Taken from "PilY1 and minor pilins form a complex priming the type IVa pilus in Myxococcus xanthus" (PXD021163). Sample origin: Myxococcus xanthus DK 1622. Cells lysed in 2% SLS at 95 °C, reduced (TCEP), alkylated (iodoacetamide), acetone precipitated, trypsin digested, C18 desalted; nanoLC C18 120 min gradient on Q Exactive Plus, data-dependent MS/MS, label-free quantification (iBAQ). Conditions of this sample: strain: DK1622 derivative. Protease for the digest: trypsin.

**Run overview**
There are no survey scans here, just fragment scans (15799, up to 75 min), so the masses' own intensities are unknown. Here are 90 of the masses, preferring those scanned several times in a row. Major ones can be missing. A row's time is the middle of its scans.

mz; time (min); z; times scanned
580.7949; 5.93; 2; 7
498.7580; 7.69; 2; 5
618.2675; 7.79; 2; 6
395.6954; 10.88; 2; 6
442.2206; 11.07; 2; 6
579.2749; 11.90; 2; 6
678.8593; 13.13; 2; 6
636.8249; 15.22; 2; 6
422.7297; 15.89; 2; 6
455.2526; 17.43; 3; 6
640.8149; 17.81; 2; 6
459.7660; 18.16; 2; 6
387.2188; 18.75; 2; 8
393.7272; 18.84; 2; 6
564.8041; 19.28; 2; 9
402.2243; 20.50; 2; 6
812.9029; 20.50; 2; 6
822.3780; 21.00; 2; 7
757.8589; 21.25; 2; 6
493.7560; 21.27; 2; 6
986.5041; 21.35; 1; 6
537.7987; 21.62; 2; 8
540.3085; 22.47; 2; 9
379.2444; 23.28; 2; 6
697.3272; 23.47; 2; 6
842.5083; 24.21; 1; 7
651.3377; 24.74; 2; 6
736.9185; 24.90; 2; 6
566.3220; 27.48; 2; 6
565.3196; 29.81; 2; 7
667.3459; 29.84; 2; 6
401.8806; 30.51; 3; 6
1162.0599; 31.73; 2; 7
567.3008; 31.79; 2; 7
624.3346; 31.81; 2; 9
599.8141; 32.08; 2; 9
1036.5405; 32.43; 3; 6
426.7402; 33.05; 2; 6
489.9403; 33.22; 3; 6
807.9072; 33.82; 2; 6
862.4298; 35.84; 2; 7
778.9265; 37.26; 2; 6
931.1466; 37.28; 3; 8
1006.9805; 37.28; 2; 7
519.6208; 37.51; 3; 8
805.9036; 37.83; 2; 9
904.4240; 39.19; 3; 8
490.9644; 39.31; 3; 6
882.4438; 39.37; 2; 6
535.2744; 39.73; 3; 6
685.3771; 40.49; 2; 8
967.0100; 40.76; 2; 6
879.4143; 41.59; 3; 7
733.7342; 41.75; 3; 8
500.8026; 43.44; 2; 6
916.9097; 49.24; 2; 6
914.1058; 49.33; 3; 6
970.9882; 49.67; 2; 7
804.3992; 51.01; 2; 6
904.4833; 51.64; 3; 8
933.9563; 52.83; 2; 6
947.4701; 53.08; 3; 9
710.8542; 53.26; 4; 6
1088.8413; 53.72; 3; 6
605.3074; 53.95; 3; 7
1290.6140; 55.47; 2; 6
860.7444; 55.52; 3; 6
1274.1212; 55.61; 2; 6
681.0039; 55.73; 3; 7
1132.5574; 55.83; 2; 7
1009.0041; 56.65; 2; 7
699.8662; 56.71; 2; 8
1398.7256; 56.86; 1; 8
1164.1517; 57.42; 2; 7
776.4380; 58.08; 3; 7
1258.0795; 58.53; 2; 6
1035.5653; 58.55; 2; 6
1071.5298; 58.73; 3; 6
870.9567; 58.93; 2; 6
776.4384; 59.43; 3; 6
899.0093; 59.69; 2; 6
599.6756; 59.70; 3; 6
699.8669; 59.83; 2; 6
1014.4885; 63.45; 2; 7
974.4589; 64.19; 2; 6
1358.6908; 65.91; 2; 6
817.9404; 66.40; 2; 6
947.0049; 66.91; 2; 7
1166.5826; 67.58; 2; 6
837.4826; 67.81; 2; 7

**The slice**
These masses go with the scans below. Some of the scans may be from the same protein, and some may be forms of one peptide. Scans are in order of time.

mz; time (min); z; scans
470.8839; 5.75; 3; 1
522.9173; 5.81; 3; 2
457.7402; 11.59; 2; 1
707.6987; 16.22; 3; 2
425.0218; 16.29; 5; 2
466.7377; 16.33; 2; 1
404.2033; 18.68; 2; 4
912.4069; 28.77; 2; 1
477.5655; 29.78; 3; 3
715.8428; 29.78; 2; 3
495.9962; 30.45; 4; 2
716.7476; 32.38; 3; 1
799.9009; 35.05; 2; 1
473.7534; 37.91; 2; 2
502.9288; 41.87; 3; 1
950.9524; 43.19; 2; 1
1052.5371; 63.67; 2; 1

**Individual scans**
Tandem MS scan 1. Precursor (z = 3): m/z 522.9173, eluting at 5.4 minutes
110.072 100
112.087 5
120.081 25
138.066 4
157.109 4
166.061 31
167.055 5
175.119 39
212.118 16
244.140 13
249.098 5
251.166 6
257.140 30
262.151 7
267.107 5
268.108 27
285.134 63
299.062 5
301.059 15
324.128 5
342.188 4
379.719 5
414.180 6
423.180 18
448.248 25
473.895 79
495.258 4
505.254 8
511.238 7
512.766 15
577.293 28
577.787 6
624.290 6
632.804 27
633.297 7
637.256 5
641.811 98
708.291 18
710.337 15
Identified fragments: {"110.072": "imm H", "112.087": "imm R-17", "120.081": "imm F", "157.109": "y1-18", "175.119": "y1", "249.098": "internal HE-18", "251.166": "y4(2+)", "257.140": "a2", "267.107": "internal HE", "285.134": "b2", "379.719": "y6(2+)", "414.180": "b3", "448.248": "y7(2+)", "473.895": "y11(3+)", "512.766": "y8(2+)", "577.293": "y9(2+)", "632.804": "y10-18(2+)", "633.297": "y10-17(2+)", "641.811": "y10(2+)", "710.337": "y11(2+)"}
Best match: FHEEEHQEAVRR
Conf.: 99%

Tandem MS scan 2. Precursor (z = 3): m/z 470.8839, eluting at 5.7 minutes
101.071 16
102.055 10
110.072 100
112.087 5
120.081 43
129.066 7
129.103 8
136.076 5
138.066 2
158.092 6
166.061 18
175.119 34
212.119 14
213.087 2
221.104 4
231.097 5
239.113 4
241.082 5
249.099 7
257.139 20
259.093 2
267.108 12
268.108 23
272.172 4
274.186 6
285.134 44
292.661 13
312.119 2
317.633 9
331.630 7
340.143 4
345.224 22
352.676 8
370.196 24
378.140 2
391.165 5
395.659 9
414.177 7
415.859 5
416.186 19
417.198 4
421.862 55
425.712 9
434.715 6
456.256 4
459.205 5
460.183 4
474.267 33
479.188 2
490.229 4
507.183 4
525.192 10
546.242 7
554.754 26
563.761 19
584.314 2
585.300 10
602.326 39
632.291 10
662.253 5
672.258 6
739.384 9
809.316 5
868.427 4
Compared with scan 1, the neutral mass is about 156.10 Da lighter. The peaks in common include scan 1's b2, b3 and y1. Moved by the same mass, divided by the ion's charge: scan 1's y7(2+) to 370.196 (y6(2+) here), y8(2+) to 434.715 (y7(2+) here), y10(2+) to 563.761 (y9(2+) here), y11(2+) to 632.291 (y10(2+) here), y11(3+) to 421.862 (y10(3+) here).
Identified fragments: {"101.071": "imm Q", "102.055": "imm E", "110.072": "imm H", "112.087": "imm R-17", "120.081": "imm F", "158.092": "y1-17", "175.119": "y1", "231.097": "internal EE-28", "239.113": "internal HE-28", "241.082": "internal EE-18", "249.099": "internal HE-18", "257.139": "a2", "259.093": "internal EE", "267.108": "internal HE", "274.186": "y2", "285.134": "b2", "292.661": "y5-18(2+)", "345.224": "y3", "370.196": "y6(2+)", "414.177": "b3", "421.862": "y10(3+)", "425.712": "y7-18(2+)", "434.715": "y7(2+)", "456.256": "y4-18", "460.183": "b7-18(2+)", "474.267": "y4", "490.229": "y8-18(2+)", "525.192": "internal HEEE", "554.754": "y9-18(2+)", "563.761": "y9(2+)", "584.314": "y5-18", "585.300": "y5-17", "602.326": "y5", "632.291": "y10(2+)", "672.258": "b5", "739.384": "y6", "809.316": "b6", "868.427": "y7"}
Best match: FHEEEHQEAVR
Conf.: 99%

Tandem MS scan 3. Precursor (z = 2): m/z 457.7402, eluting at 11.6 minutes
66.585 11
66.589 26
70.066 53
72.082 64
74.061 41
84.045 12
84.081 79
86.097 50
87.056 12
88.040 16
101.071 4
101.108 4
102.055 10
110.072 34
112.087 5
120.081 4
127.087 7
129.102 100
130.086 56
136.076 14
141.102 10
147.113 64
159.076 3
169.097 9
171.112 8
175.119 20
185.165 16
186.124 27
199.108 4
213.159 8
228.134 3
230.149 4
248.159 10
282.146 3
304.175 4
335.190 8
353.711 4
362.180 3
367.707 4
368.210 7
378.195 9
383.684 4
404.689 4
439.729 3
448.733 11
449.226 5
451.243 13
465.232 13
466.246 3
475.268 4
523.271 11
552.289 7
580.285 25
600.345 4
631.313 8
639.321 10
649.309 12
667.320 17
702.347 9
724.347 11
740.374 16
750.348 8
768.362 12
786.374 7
Identified fragments: {"74.061": "imm T", "84.045": "imm E-18", "84.081": "imm K-17", "101.108": "imm K", "102.055": "imm E", "112.087": "imm R-17", "120.081": "imm F", "129.102": "y1-18", "130.086": "y1-17", "147.113": "y1", "230.149": "y2-18", "248.159": "y2", "304.175": "b2", "335.190": "y3", "448.733": "parent-18(2+)", "449.226": "parent-17(2+)", "451.243": "b3", "552.289": "a4", "580.285": "b4", "639.321": "a5", "649.309": "b5-18", "667.320": "b5", "740.374": "a6", "750.348": "b6-18", "768.362": "b6"}
Best match: RFFESTK
Conf.: 99%

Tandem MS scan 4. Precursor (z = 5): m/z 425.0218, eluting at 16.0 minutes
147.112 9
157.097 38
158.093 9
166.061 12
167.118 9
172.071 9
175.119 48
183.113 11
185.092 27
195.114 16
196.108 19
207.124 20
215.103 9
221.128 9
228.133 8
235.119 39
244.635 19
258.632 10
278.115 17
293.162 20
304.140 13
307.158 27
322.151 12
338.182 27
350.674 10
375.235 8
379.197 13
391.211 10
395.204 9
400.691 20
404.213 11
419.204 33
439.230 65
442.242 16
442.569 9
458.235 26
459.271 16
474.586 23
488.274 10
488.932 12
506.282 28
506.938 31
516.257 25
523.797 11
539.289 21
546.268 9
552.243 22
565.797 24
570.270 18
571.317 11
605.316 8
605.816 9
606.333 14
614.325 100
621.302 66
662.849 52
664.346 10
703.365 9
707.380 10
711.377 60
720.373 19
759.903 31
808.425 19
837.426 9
Identified fragments: {"157.097": "a2", "158.093": "y1-17", "167.118": "internal PP-28", "175.119": "y1", "185.092": "b2", "195.114": "internal PP", "207.124": "internal PH-28", "235.119": "internal PH", "304.140": "internal SPH-18", "322.151": "internal SPH", "338.182": "y2", "350.674": "b7(2+)", "419.204": "internal PSPH", "439.230": "y3", "474.586": "y12(3+)", "488.274": "internal PPHR", "506.938": "y13(3+)", "516.257": "internal PSPHP", "539.289": "y14(3+)", "565.797": "y9(2+)", "570.270": "y4", "605.316": "y10-18(2+)", "605.816": "y10-17(2+)", "614.325": "y10(2+)", "662.849": "y11(2+)", "711.377": "y12(2+)", "759.903": "y13(2+)", "808.425": "y14(2+)", "837.426": "y7"}
Best match: SPSPHPPPPPHRPVAMTYR
Conf.: 99%

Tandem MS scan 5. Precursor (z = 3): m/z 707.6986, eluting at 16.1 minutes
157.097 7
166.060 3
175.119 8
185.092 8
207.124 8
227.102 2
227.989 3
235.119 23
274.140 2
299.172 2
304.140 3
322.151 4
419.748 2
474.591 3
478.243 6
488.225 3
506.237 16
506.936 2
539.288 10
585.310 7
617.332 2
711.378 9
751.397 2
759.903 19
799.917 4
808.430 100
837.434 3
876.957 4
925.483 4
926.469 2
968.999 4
Same neutral mass as scan 4, at another charge and at about the same time. Shared peaks include that scan's b2, y1, y7, y12(2+), y13(2+) and y14(2+).
Identified fragments: {"157.097": "a2", "175.119": "y1", "185.092": "b2", "207.124": "internal PH-28", "235.119": "internal PH", "304.140": "internal SPH-18", "322.151": "internal SPH", "478.243": "a5", "488.225": "b5-18", "506.237": "b5", "711.378": "y12(2+)", "751.397": "y13-17(2+)", "759.903": "y13(2+)", "799.917": "y14-17(2+)", "808.430": "y14(2+)", "837.434": "y7", "876.957": "y15(2+)", "925.483": "y16(2+)", "968.999": "y17(2+)"}
Best match: SPSPHPPPPPHRPVAMTYR
Conf.: 90%

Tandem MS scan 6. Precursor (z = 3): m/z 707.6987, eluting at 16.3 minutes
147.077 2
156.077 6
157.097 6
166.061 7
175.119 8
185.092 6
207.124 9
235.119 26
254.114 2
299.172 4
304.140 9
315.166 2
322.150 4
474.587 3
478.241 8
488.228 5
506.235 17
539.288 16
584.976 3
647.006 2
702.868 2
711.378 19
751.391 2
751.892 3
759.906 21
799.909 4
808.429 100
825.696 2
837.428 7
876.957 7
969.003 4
The same precursor as scan 5 and at about the same time. Recurring here: scan 5's b5, y1, y7, y12(2+), y13(2+), y14(2+), y15(2+) and y17(2+).
Identified fragments: {"157.097": "a2", "175.119": "y1", "185.092": "b2", "207.124": "internal PH-28", "235.119": "internal PH", "254.114": "b3-18", "304.140": "internal SPH-18", "322.150": "internal SPH", "478.241": "a5", "488.228": "b5-18", "506.235": "b5", "702.868": "y12-17(2+)", "711.378": "y12(2+)", "751.391": "y13-17(2+)", "751.892": "y13-17(2+) iso1", "759.906": "y13(2+)", "799.909": "y14-17(2+)", "808.429": "y14(2+)", "837.428": "y7", "876.957": "y15(2+)", "969.003": "y17(2+)"}
Best match: SPSPHPPPPPHRPVAMTYR
Conf.: 90%

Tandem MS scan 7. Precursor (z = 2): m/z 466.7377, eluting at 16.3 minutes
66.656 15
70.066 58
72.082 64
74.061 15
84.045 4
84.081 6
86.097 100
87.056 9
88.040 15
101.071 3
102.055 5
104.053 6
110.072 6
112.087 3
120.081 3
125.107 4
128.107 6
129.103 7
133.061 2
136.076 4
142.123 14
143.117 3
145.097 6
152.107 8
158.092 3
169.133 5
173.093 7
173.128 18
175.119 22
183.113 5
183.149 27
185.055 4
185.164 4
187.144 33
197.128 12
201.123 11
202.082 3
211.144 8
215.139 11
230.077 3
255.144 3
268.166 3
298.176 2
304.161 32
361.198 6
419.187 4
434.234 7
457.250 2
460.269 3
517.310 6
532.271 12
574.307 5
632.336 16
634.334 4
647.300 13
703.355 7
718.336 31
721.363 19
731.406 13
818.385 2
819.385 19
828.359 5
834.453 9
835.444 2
Identified fragments: {"74.061": "imm T", "84.045": "imm E-18", "86.097": "imm L/I", "88.040": "imm D", "102.055": "imm E", "112.087": "imm R-17", "158.092": "y1-17", "175.119": "y1", "187.144": "a2", "197.128": "b2-18", "215.139": "b2", "268.166": "b3-18", "304.161": "y2", "419.187": "y3", "532.271": "y4", "647.300": "y5", "718.336": "y6", "819.385": "y7"}
Best match: LTADLDER
Conf.: 99%

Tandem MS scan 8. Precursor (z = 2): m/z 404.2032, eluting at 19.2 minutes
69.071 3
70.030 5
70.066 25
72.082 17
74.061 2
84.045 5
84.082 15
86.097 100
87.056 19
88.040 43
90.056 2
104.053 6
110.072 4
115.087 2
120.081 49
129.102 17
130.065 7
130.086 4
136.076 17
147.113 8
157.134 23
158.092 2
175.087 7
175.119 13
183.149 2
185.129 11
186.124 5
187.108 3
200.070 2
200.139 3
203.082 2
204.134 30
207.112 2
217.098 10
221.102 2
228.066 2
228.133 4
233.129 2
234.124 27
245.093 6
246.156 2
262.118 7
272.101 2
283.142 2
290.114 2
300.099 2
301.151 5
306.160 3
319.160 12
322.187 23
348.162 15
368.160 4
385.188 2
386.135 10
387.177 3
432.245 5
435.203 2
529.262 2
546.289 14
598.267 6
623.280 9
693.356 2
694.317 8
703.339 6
Identified fragments: {"84.082": "imm K-17", "86.097": "imm L/I", "87.056": "a1", "88.040": "imm D", "120.081": "imm F", "129.102": "y1-18", "130.086": "y1-17", "147.113": "y1", "186.124": "y2-18", "187.108": "y2-17", "200.139": "internal NL-28", "204.134": "y2", "228.133": "internal NL", "234.124": "a2", "245.093": "b2-17", "262.118": "b2", "301.151": "y3-18", "319.160": "y3", "348.162": "a3", "432.245": "y4", "529.262": "y5-17", "546.289": "y5", "693.356": "y6"}
Best match: NFNLDGK
Conf.: 99%

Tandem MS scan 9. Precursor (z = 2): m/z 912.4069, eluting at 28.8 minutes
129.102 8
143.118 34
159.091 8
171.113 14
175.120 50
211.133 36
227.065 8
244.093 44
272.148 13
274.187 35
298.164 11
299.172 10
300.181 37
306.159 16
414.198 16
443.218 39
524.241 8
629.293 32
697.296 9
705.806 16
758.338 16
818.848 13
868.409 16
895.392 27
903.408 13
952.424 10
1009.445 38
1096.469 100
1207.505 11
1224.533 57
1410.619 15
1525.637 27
Identified fragments: {"143.118": "a2", "159.091": "imm W", "171.113": "b2", "175.120": "y1", "244.093": "internal QD", "299.172": "b3", "306.159": "y2", "414.198": "b4", "443.218": "y3", "629.293": "y4", "697.296": "y11-17(2+)", "705.806": "y11(2+)", "758.338": "y5", "818.848": "y13-17(2+)", "895.392": "y6", "903.408": "parent-18(2+)", "952.424": "y7", "1009.445": "y8", "1096.469": "y9", "1207.505": "y10-17", "1224.533": "y10", "1410.619": "y11", "1525.637": "y12"}
Best match: GLQDWQSGGHEWHMR
Conf.: 99%

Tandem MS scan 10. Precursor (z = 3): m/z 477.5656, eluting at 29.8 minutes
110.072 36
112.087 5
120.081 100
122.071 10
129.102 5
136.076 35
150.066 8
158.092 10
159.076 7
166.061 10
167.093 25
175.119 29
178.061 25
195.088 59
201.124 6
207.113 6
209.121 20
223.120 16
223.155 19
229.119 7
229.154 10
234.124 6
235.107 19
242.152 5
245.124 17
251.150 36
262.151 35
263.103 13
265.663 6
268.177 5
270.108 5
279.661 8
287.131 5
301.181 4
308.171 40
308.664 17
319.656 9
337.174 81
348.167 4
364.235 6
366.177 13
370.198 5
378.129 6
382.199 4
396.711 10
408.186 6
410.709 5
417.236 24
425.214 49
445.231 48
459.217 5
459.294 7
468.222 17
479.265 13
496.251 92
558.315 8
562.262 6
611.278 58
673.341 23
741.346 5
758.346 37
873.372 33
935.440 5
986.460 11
Identified fragments: {"110.072": "imm H", "112.087": "imm R-17", "120.081": "imm F", "136.076": "imm Y", "158.092": "y1-17", "167.093": "a2", "175.119": "y1", "195.088": "b2", "201.124": "internal LD-28", "207.113": "internal AY-28", "223.120": "b4(2+)", "223.155": "internal HL-28", "229.119": "internal LD", "235.107": "internal AY", "245.124": "y2-17", "251.150": "internal HL", "262.151": "y2", "263.103": "internal DF", "279.661": "b5(2+)", "308.171": "b3", "337.174": "b6(2+)", "364.235": "internal LHL", "366.177": "internal HLD", "378.129": "internal DFD", "408.186": "y3-17", "410.709": "b7(2+)", "417.236": "a4", "425.214": "y3", "445.231": "b4", "459.217": "b8-18(2+)", "468.222": "b8(2+)", "496.251": "y4", "558.315": "b5", "562.262": "y9(2+)", "611.278": "y5", "673.341": "b6", "758.346": "y6", "873.372": "y7", "935.440": "b8", "986.460": "y8"}
Best match: GHLHLDFDAYSR
Conf.: 99%

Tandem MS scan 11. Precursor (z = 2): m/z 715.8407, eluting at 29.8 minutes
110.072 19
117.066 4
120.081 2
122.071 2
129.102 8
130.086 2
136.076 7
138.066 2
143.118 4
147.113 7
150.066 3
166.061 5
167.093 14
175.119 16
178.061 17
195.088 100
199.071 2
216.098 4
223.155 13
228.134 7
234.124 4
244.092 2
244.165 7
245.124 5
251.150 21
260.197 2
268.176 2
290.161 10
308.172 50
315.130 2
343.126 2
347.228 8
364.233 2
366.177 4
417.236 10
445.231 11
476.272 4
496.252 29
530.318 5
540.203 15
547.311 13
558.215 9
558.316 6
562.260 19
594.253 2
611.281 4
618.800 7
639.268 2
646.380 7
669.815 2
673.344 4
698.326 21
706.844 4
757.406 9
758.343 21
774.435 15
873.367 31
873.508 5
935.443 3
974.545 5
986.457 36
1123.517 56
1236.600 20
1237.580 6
Same neutral mass as scan 10, in a different charge state and at about the same time. Recurring here: that scan's b8, y1, y4, y5, y6, y7, y8 and y9(2+).
Identified fragments: {"110.072": "imm H", "120.081": "imm F", "136.076": "imm Y", "167.093": "a2", "175.119": "y1", "195.088": "b2", "223.155": "internal HL-28", "245.124": "y2-17", "251.150": "internal HL", "290.161": "b3-18", "308.172": "b3", "364.233": "internal LHL", "366.177": "internal HLD", "417.236": "a4", "445.231": "b4", "496.252": "y4", "530.318": "a5", "558.316": "b5", "562.260": "y9(2+)", "594.253": "y5-17", "611.281": "y5", "618.800": "y10(2+)", "673.344": "b6", "706.844": "parent-18(2+)", "758.343": "y6", "873.367": "y7", "935.443": "b8", "986.457": "y8", "1123.517": "y9", "1236.600": "y10"}
Best match: GHLHLDFDAYSR
Conf.: 99%

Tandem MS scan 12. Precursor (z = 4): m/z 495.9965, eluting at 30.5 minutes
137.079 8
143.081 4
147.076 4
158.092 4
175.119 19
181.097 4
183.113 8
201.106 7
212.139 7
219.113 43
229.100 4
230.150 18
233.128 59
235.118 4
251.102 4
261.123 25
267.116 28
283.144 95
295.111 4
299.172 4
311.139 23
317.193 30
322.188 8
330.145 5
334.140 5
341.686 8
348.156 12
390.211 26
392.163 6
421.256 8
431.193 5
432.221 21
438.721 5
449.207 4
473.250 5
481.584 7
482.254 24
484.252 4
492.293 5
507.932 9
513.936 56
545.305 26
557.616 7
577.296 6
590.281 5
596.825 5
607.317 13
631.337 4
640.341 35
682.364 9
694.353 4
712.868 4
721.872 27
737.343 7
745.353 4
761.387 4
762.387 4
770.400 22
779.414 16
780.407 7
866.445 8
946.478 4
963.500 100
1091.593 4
Identified fragments: {"143.081": "internal AA", "158.092": "y1-17", "175.119": "y1", "201.106": "internal MP-28", "212.139": "internal TK-18", "229.100": "internal MP", "230.150": "internal TK", "233.128": "internal PY-28", "235.118": "internal PH", "251.102": "internal YS", "261.123": "internal PY", "267.116": "internal YM-28", "283.144": "a2", "295.111": "internal YM", "311.139": "b2", "317.193": "y3", "330.145": "internal PYS-18", "341.686": "y6(2+)", "348.156": "internal PYS", "390.211": "y7(2+)", "392.163": "internal YMP", "432.221": "y4", "473.250": "y9-18(2+)", "481.584": "y13(3+)", "482.254": "y9(2+)", "513.936": "y14(3+)", "545.305": "y5", "557.616": "y15(3+)", "577.296": "internal PYSTK", "596.825": "y11(2+)", "631.337": "y12-18(2+)", "640.341": "y12(2+)", "682.364": "y6", "712.868": "y13-18(2+)", "721.872": "y13(2+)", "761.387": "y14-18(2+)", "762.387": "y7-17", "770.400": "y14(2+)", "779.414": "y7", "866.445": "y8", "946.478": "y9-17", "963.500": "y9", "1091.593": "y10"}
Best match: FYMPYSTKPSPHLDAAR
Conf.: 99%

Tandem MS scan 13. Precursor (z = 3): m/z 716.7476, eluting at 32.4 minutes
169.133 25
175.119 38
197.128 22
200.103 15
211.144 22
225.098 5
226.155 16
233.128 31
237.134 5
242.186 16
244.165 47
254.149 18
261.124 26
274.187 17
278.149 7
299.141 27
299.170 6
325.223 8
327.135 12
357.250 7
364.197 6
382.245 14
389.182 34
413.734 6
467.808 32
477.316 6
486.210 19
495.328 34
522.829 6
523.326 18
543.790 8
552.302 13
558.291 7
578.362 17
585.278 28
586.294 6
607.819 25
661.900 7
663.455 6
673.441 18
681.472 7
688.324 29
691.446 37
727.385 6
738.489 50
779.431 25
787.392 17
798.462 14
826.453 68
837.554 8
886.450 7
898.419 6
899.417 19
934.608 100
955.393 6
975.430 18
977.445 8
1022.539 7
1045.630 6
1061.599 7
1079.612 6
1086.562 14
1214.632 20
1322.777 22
Identified fragments: {"226.155": "y2-18", "242.186": "b2", "244.165": "y2", "254.149": "internal PVG", "325.223": "internal PVK", "357.250": "y3", "364.197": "b6(2+)", "382.245": "internal GPVK", "389.182": "internal PYQ", "413.734": "b7(2+)", "467.808": "y9(2+)", "486.210": "internal NFSH", "523.326": "y10-17(2+)", "543.790": "b9(2+)", "578.362": "internal PVGPVK", "607.819": "b10(2+)", "661.900": "y12(2+)", "681.472": "y6", "727.385": "b6", "738.489": "y7", "798.462": "a7", "826.453": "b7", "837.554": "y8", "934.608": "y9", "1214.632": "b10", "1322.777": "y12"}
Best match: LKNFSHVPYQPVGPVKLPK
Conf.: 99%

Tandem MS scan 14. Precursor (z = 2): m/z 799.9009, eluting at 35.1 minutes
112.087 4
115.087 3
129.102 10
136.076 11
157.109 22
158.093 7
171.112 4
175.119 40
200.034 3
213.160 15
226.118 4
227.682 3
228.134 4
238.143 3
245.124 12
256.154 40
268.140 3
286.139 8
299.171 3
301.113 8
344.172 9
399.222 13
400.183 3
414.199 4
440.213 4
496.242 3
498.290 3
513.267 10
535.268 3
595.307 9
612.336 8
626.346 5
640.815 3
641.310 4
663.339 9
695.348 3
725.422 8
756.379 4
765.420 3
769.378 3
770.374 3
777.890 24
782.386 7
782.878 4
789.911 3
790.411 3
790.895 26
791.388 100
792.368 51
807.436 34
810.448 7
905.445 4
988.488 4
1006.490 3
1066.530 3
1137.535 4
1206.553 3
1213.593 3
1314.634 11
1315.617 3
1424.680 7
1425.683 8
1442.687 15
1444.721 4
Identified fragments: {"112.087": "imm R-17", "157.109": "y1-18", "158.093": "y1-17", "175.119": "y1", "245.124": "y2-17", "268.140": "b2-17", "496.242": "y9-18(2+)", "790.411": "y7-17", "790.895": "parent-18(2+)", "791.388": "parent-17(2+)", "792.368": "b7", "807.436": "y7", "905.445": "b8", "988.488": "b9-18", "1006.490": "b9", "1066.530": "y10", "1137.535": "b10", "1206.553": "b11-18", "1213.593": "y11", "1314.634": "y12", "1424.680": "b13", "1425.683": "y13-17", "1442.687": "y13"}
Best match: RQTFGSDLTMSLSR
Conf.: 99%

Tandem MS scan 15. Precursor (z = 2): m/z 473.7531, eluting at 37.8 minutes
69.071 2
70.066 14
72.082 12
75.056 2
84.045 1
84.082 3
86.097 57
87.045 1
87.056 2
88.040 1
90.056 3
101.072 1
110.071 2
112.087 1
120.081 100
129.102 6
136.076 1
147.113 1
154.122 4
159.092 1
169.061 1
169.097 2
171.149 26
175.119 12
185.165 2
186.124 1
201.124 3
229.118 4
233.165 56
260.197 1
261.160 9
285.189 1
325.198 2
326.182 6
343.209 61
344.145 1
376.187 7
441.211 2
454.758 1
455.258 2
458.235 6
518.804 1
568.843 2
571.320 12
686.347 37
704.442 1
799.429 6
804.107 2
Identified fragments: {"70.066": "imm P", "86.097": "imm L/I", "88.040": "imm D", "112.087": "imm R-17", "120.081": "imm F", "169.097": "internal PA", "175.119": "y1", "201.124": "internal LD-28", "229.118": "internal LD", "233.165": "a2", "261.160": "b2", "325.198": "y3-18", "326.182": "y3-17", "343.209": "y3", "344.145": "internal DLD", "376.187": "b3", "441.211": "y4-17", "458.235": "y4", "571.320": "y5", "686.347": "y6", "799.429": "y7"}
Best match: FLDLDPAR
Conf.: 99%

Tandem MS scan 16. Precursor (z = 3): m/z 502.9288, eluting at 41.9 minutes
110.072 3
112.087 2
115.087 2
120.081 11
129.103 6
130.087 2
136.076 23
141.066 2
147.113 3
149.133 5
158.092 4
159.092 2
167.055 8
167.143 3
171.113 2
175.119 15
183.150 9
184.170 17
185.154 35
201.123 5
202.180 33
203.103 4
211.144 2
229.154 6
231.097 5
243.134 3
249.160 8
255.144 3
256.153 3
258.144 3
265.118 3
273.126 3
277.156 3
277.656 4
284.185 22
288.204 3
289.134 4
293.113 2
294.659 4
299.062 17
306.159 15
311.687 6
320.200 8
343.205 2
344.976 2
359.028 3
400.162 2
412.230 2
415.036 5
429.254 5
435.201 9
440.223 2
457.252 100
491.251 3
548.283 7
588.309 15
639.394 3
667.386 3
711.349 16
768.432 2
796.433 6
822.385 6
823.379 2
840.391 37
Identified fragments: {"112.087": "imm R-17", "120.081": "b2-17(2+)", "136.076": "imm Y", "158.092": "y1-17", "175.119": "y1", "183.150": "internal PI-28", "211.144": "internal PI", "243.134": "internal IE", "249.160": "internal YI-28", "265.118": "internal EY-28", "277.156": "internal YI", "277.656": "b5(2+)", "289.134": "y2-17", "293.113": "internal EY", "306.159": "y2", "343.205": "b3", "429.254": "a4", "435.201": "y3", "440.223": "b4-17", "457.252": "b4", "548.283": "y4", "639.394": "a6", "667.386": "b6", "711.349": "y5", "768.432": "a7", "796.433": "b7", "822.385": "y6-18", "840.391": "y6"}
Best match: RVSNPIEYIEMR
Conf.: 99%

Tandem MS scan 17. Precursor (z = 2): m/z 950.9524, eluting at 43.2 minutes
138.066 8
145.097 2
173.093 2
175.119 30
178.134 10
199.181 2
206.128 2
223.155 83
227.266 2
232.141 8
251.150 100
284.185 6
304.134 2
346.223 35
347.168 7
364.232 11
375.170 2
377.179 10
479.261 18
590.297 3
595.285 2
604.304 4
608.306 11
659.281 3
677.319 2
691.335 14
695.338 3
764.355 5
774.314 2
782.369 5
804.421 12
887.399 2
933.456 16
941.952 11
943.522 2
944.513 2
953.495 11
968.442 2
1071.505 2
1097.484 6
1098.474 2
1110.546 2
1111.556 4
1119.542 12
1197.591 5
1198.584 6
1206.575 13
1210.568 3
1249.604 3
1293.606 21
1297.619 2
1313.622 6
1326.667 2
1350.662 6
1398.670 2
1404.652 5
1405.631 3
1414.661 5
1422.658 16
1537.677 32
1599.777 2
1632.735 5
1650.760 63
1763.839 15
Identified fragments: {"175.119": "y1", "223.155": "a2", "251.150": "b2", "346.223": "b3-18", "364.232": "b3", "377.179": "y3", "479.261": "b4", "590.297": "b5-18", "595.285": "y10-17(2+)", "604.304": "y5", "608.306": "b5", "677.319": "b6-18", "691.335": "y6", "695.338": "b6", "764.355": "b7-18", "782.369": "b7", "804.421": "y7", "933.456": "y8", "941.952": "parent-18(2+)", "968.442": "b8", "1097.484": "b9", "1119.542": "y9", "1206.575": "y10", "1210.568": "b10", "1293.606": "y11", "1297.619": "b11", "1404.652": "y12-18", "1405.631": "y12-17", "1422.658": "y12", "1537.677": "y13", "1632.735": "y14-18", "1650.760": "y14", "1763.839": "y15"}
Best match: HLLDESSWELSNISDR
Conf.: 99%
Another precursor seems to contribute: TAMALTGNAALLDSSYM[+15.9949]R, 2+, precursor 951.46. Ions: b2 173.093, b3 304.134, b4 375.170, y5 659.281, y6 774.314, y12 1313.622, y13 1414.661

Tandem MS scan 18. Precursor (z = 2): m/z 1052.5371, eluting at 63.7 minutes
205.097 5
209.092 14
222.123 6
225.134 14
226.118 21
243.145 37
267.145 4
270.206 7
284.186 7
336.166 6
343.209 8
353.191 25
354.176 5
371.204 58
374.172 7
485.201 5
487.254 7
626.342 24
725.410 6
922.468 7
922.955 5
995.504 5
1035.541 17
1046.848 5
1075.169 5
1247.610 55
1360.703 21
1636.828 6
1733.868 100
Identified fragments: {"225.134": "b2-18", "226.118": "b2-17", "243.145": "b2", "343.209": "y3", "353.191": "b3-18", "354.176": "b3-17", "371.204": "b3", "374.172": "internal PFE", "487.254": "internal PFEL", "626.342": "y5", "725.410": "y6", "922.468": "y15-18(2+)", "922.955": "y15-17(2+)", "1035.541": "y8", "1247.610": "y10", "1360.703": "y11", "1636.828": "y13", "1733.868": "y14"}
Best match: NKQPFELPDFYVPWPAR
Conf.: 99%

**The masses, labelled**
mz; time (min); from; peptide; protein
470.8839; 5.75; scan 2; FHEEEHQEAVR; Na+/H+ antiporter (Q1D257)
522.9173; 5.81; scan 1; FHEEEHQEAVRR; Na+/H+ antiporter (Q1D257)
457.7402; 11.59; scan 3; RFFESTK; Terpene synthase (Q1CYZ7)
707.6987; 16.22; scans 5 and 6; SPSPHPPPPPHRPVAMTYR; Lipoprotein (Q1CYH8)
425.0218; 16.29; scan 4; SPSPHPPPPPHRPVAMTYR; Lipoprotein (Q1CYH8)
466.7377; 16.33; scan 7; LTADLDER; Na+/H+ antiporter (Q1D257)
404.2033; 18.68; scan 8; NFNLDGK; Terpene synthase (Q1CYZ7)
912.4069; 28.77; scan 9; GLQDWQSGGHEWHMR; Terpene synthase (Q1CYZ7)
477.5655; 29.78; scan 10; GHLHLDFDAYSR; Lipoprotein (Q1CYH8)
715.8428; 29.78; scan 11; GHLHLDFDAYSR; Lipoprotein (Q1CYH8)
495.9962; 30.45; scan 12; FYMPYSTKPSPHLDAAR; Terpene synthase (Q1CYZ7)
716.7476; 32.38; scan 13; LKNFSHVPYQPVGPVKLPK; Terpene synthase (Q1CYZ7)
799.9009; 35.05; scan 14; RQTFGSDLTMSLSR; Terpene synthase (Q1CYZ7)
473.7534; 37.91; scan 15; FLDLDPAR; Terpene synthase (Q1CYZ7)
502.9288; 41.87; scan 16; RVSNPIEYIEMR; Terpene synthase (Q1CYZ7)
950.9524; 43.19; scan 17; HLLDESSWELSNISDR; Terpene synthase (Q1CYZ7)
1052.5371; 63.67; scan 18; NKQPFELPDFYVPWPAR; Terpene synthase (Q1CYZ7)

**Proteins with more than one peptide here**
- Scans 1, 2 and 7: 3 peptides of Na+/H+ antiporter (MXAN_5112, Q1D257). These scans cover residues 466-477 and 503-510 of its 536 residues.
- Scans 3, 8, 9, 12, 13, 14, 15, 16, 17 and 18: 10 peptides of Terpene synthase (MXAN_6247, Q1CYZ7). These scans cover residues 6-22, 160-194, 319-333, 374-409, 573-586, 643-650 and 680-686 of its 755 residues.
- Scans 4, 5, 6, 10 and 11: 2 peptides of Lipoprotein (MXAN_6421, Q1CYH8). These scans cover residues 25-43 and 86-97 of its 134 residues.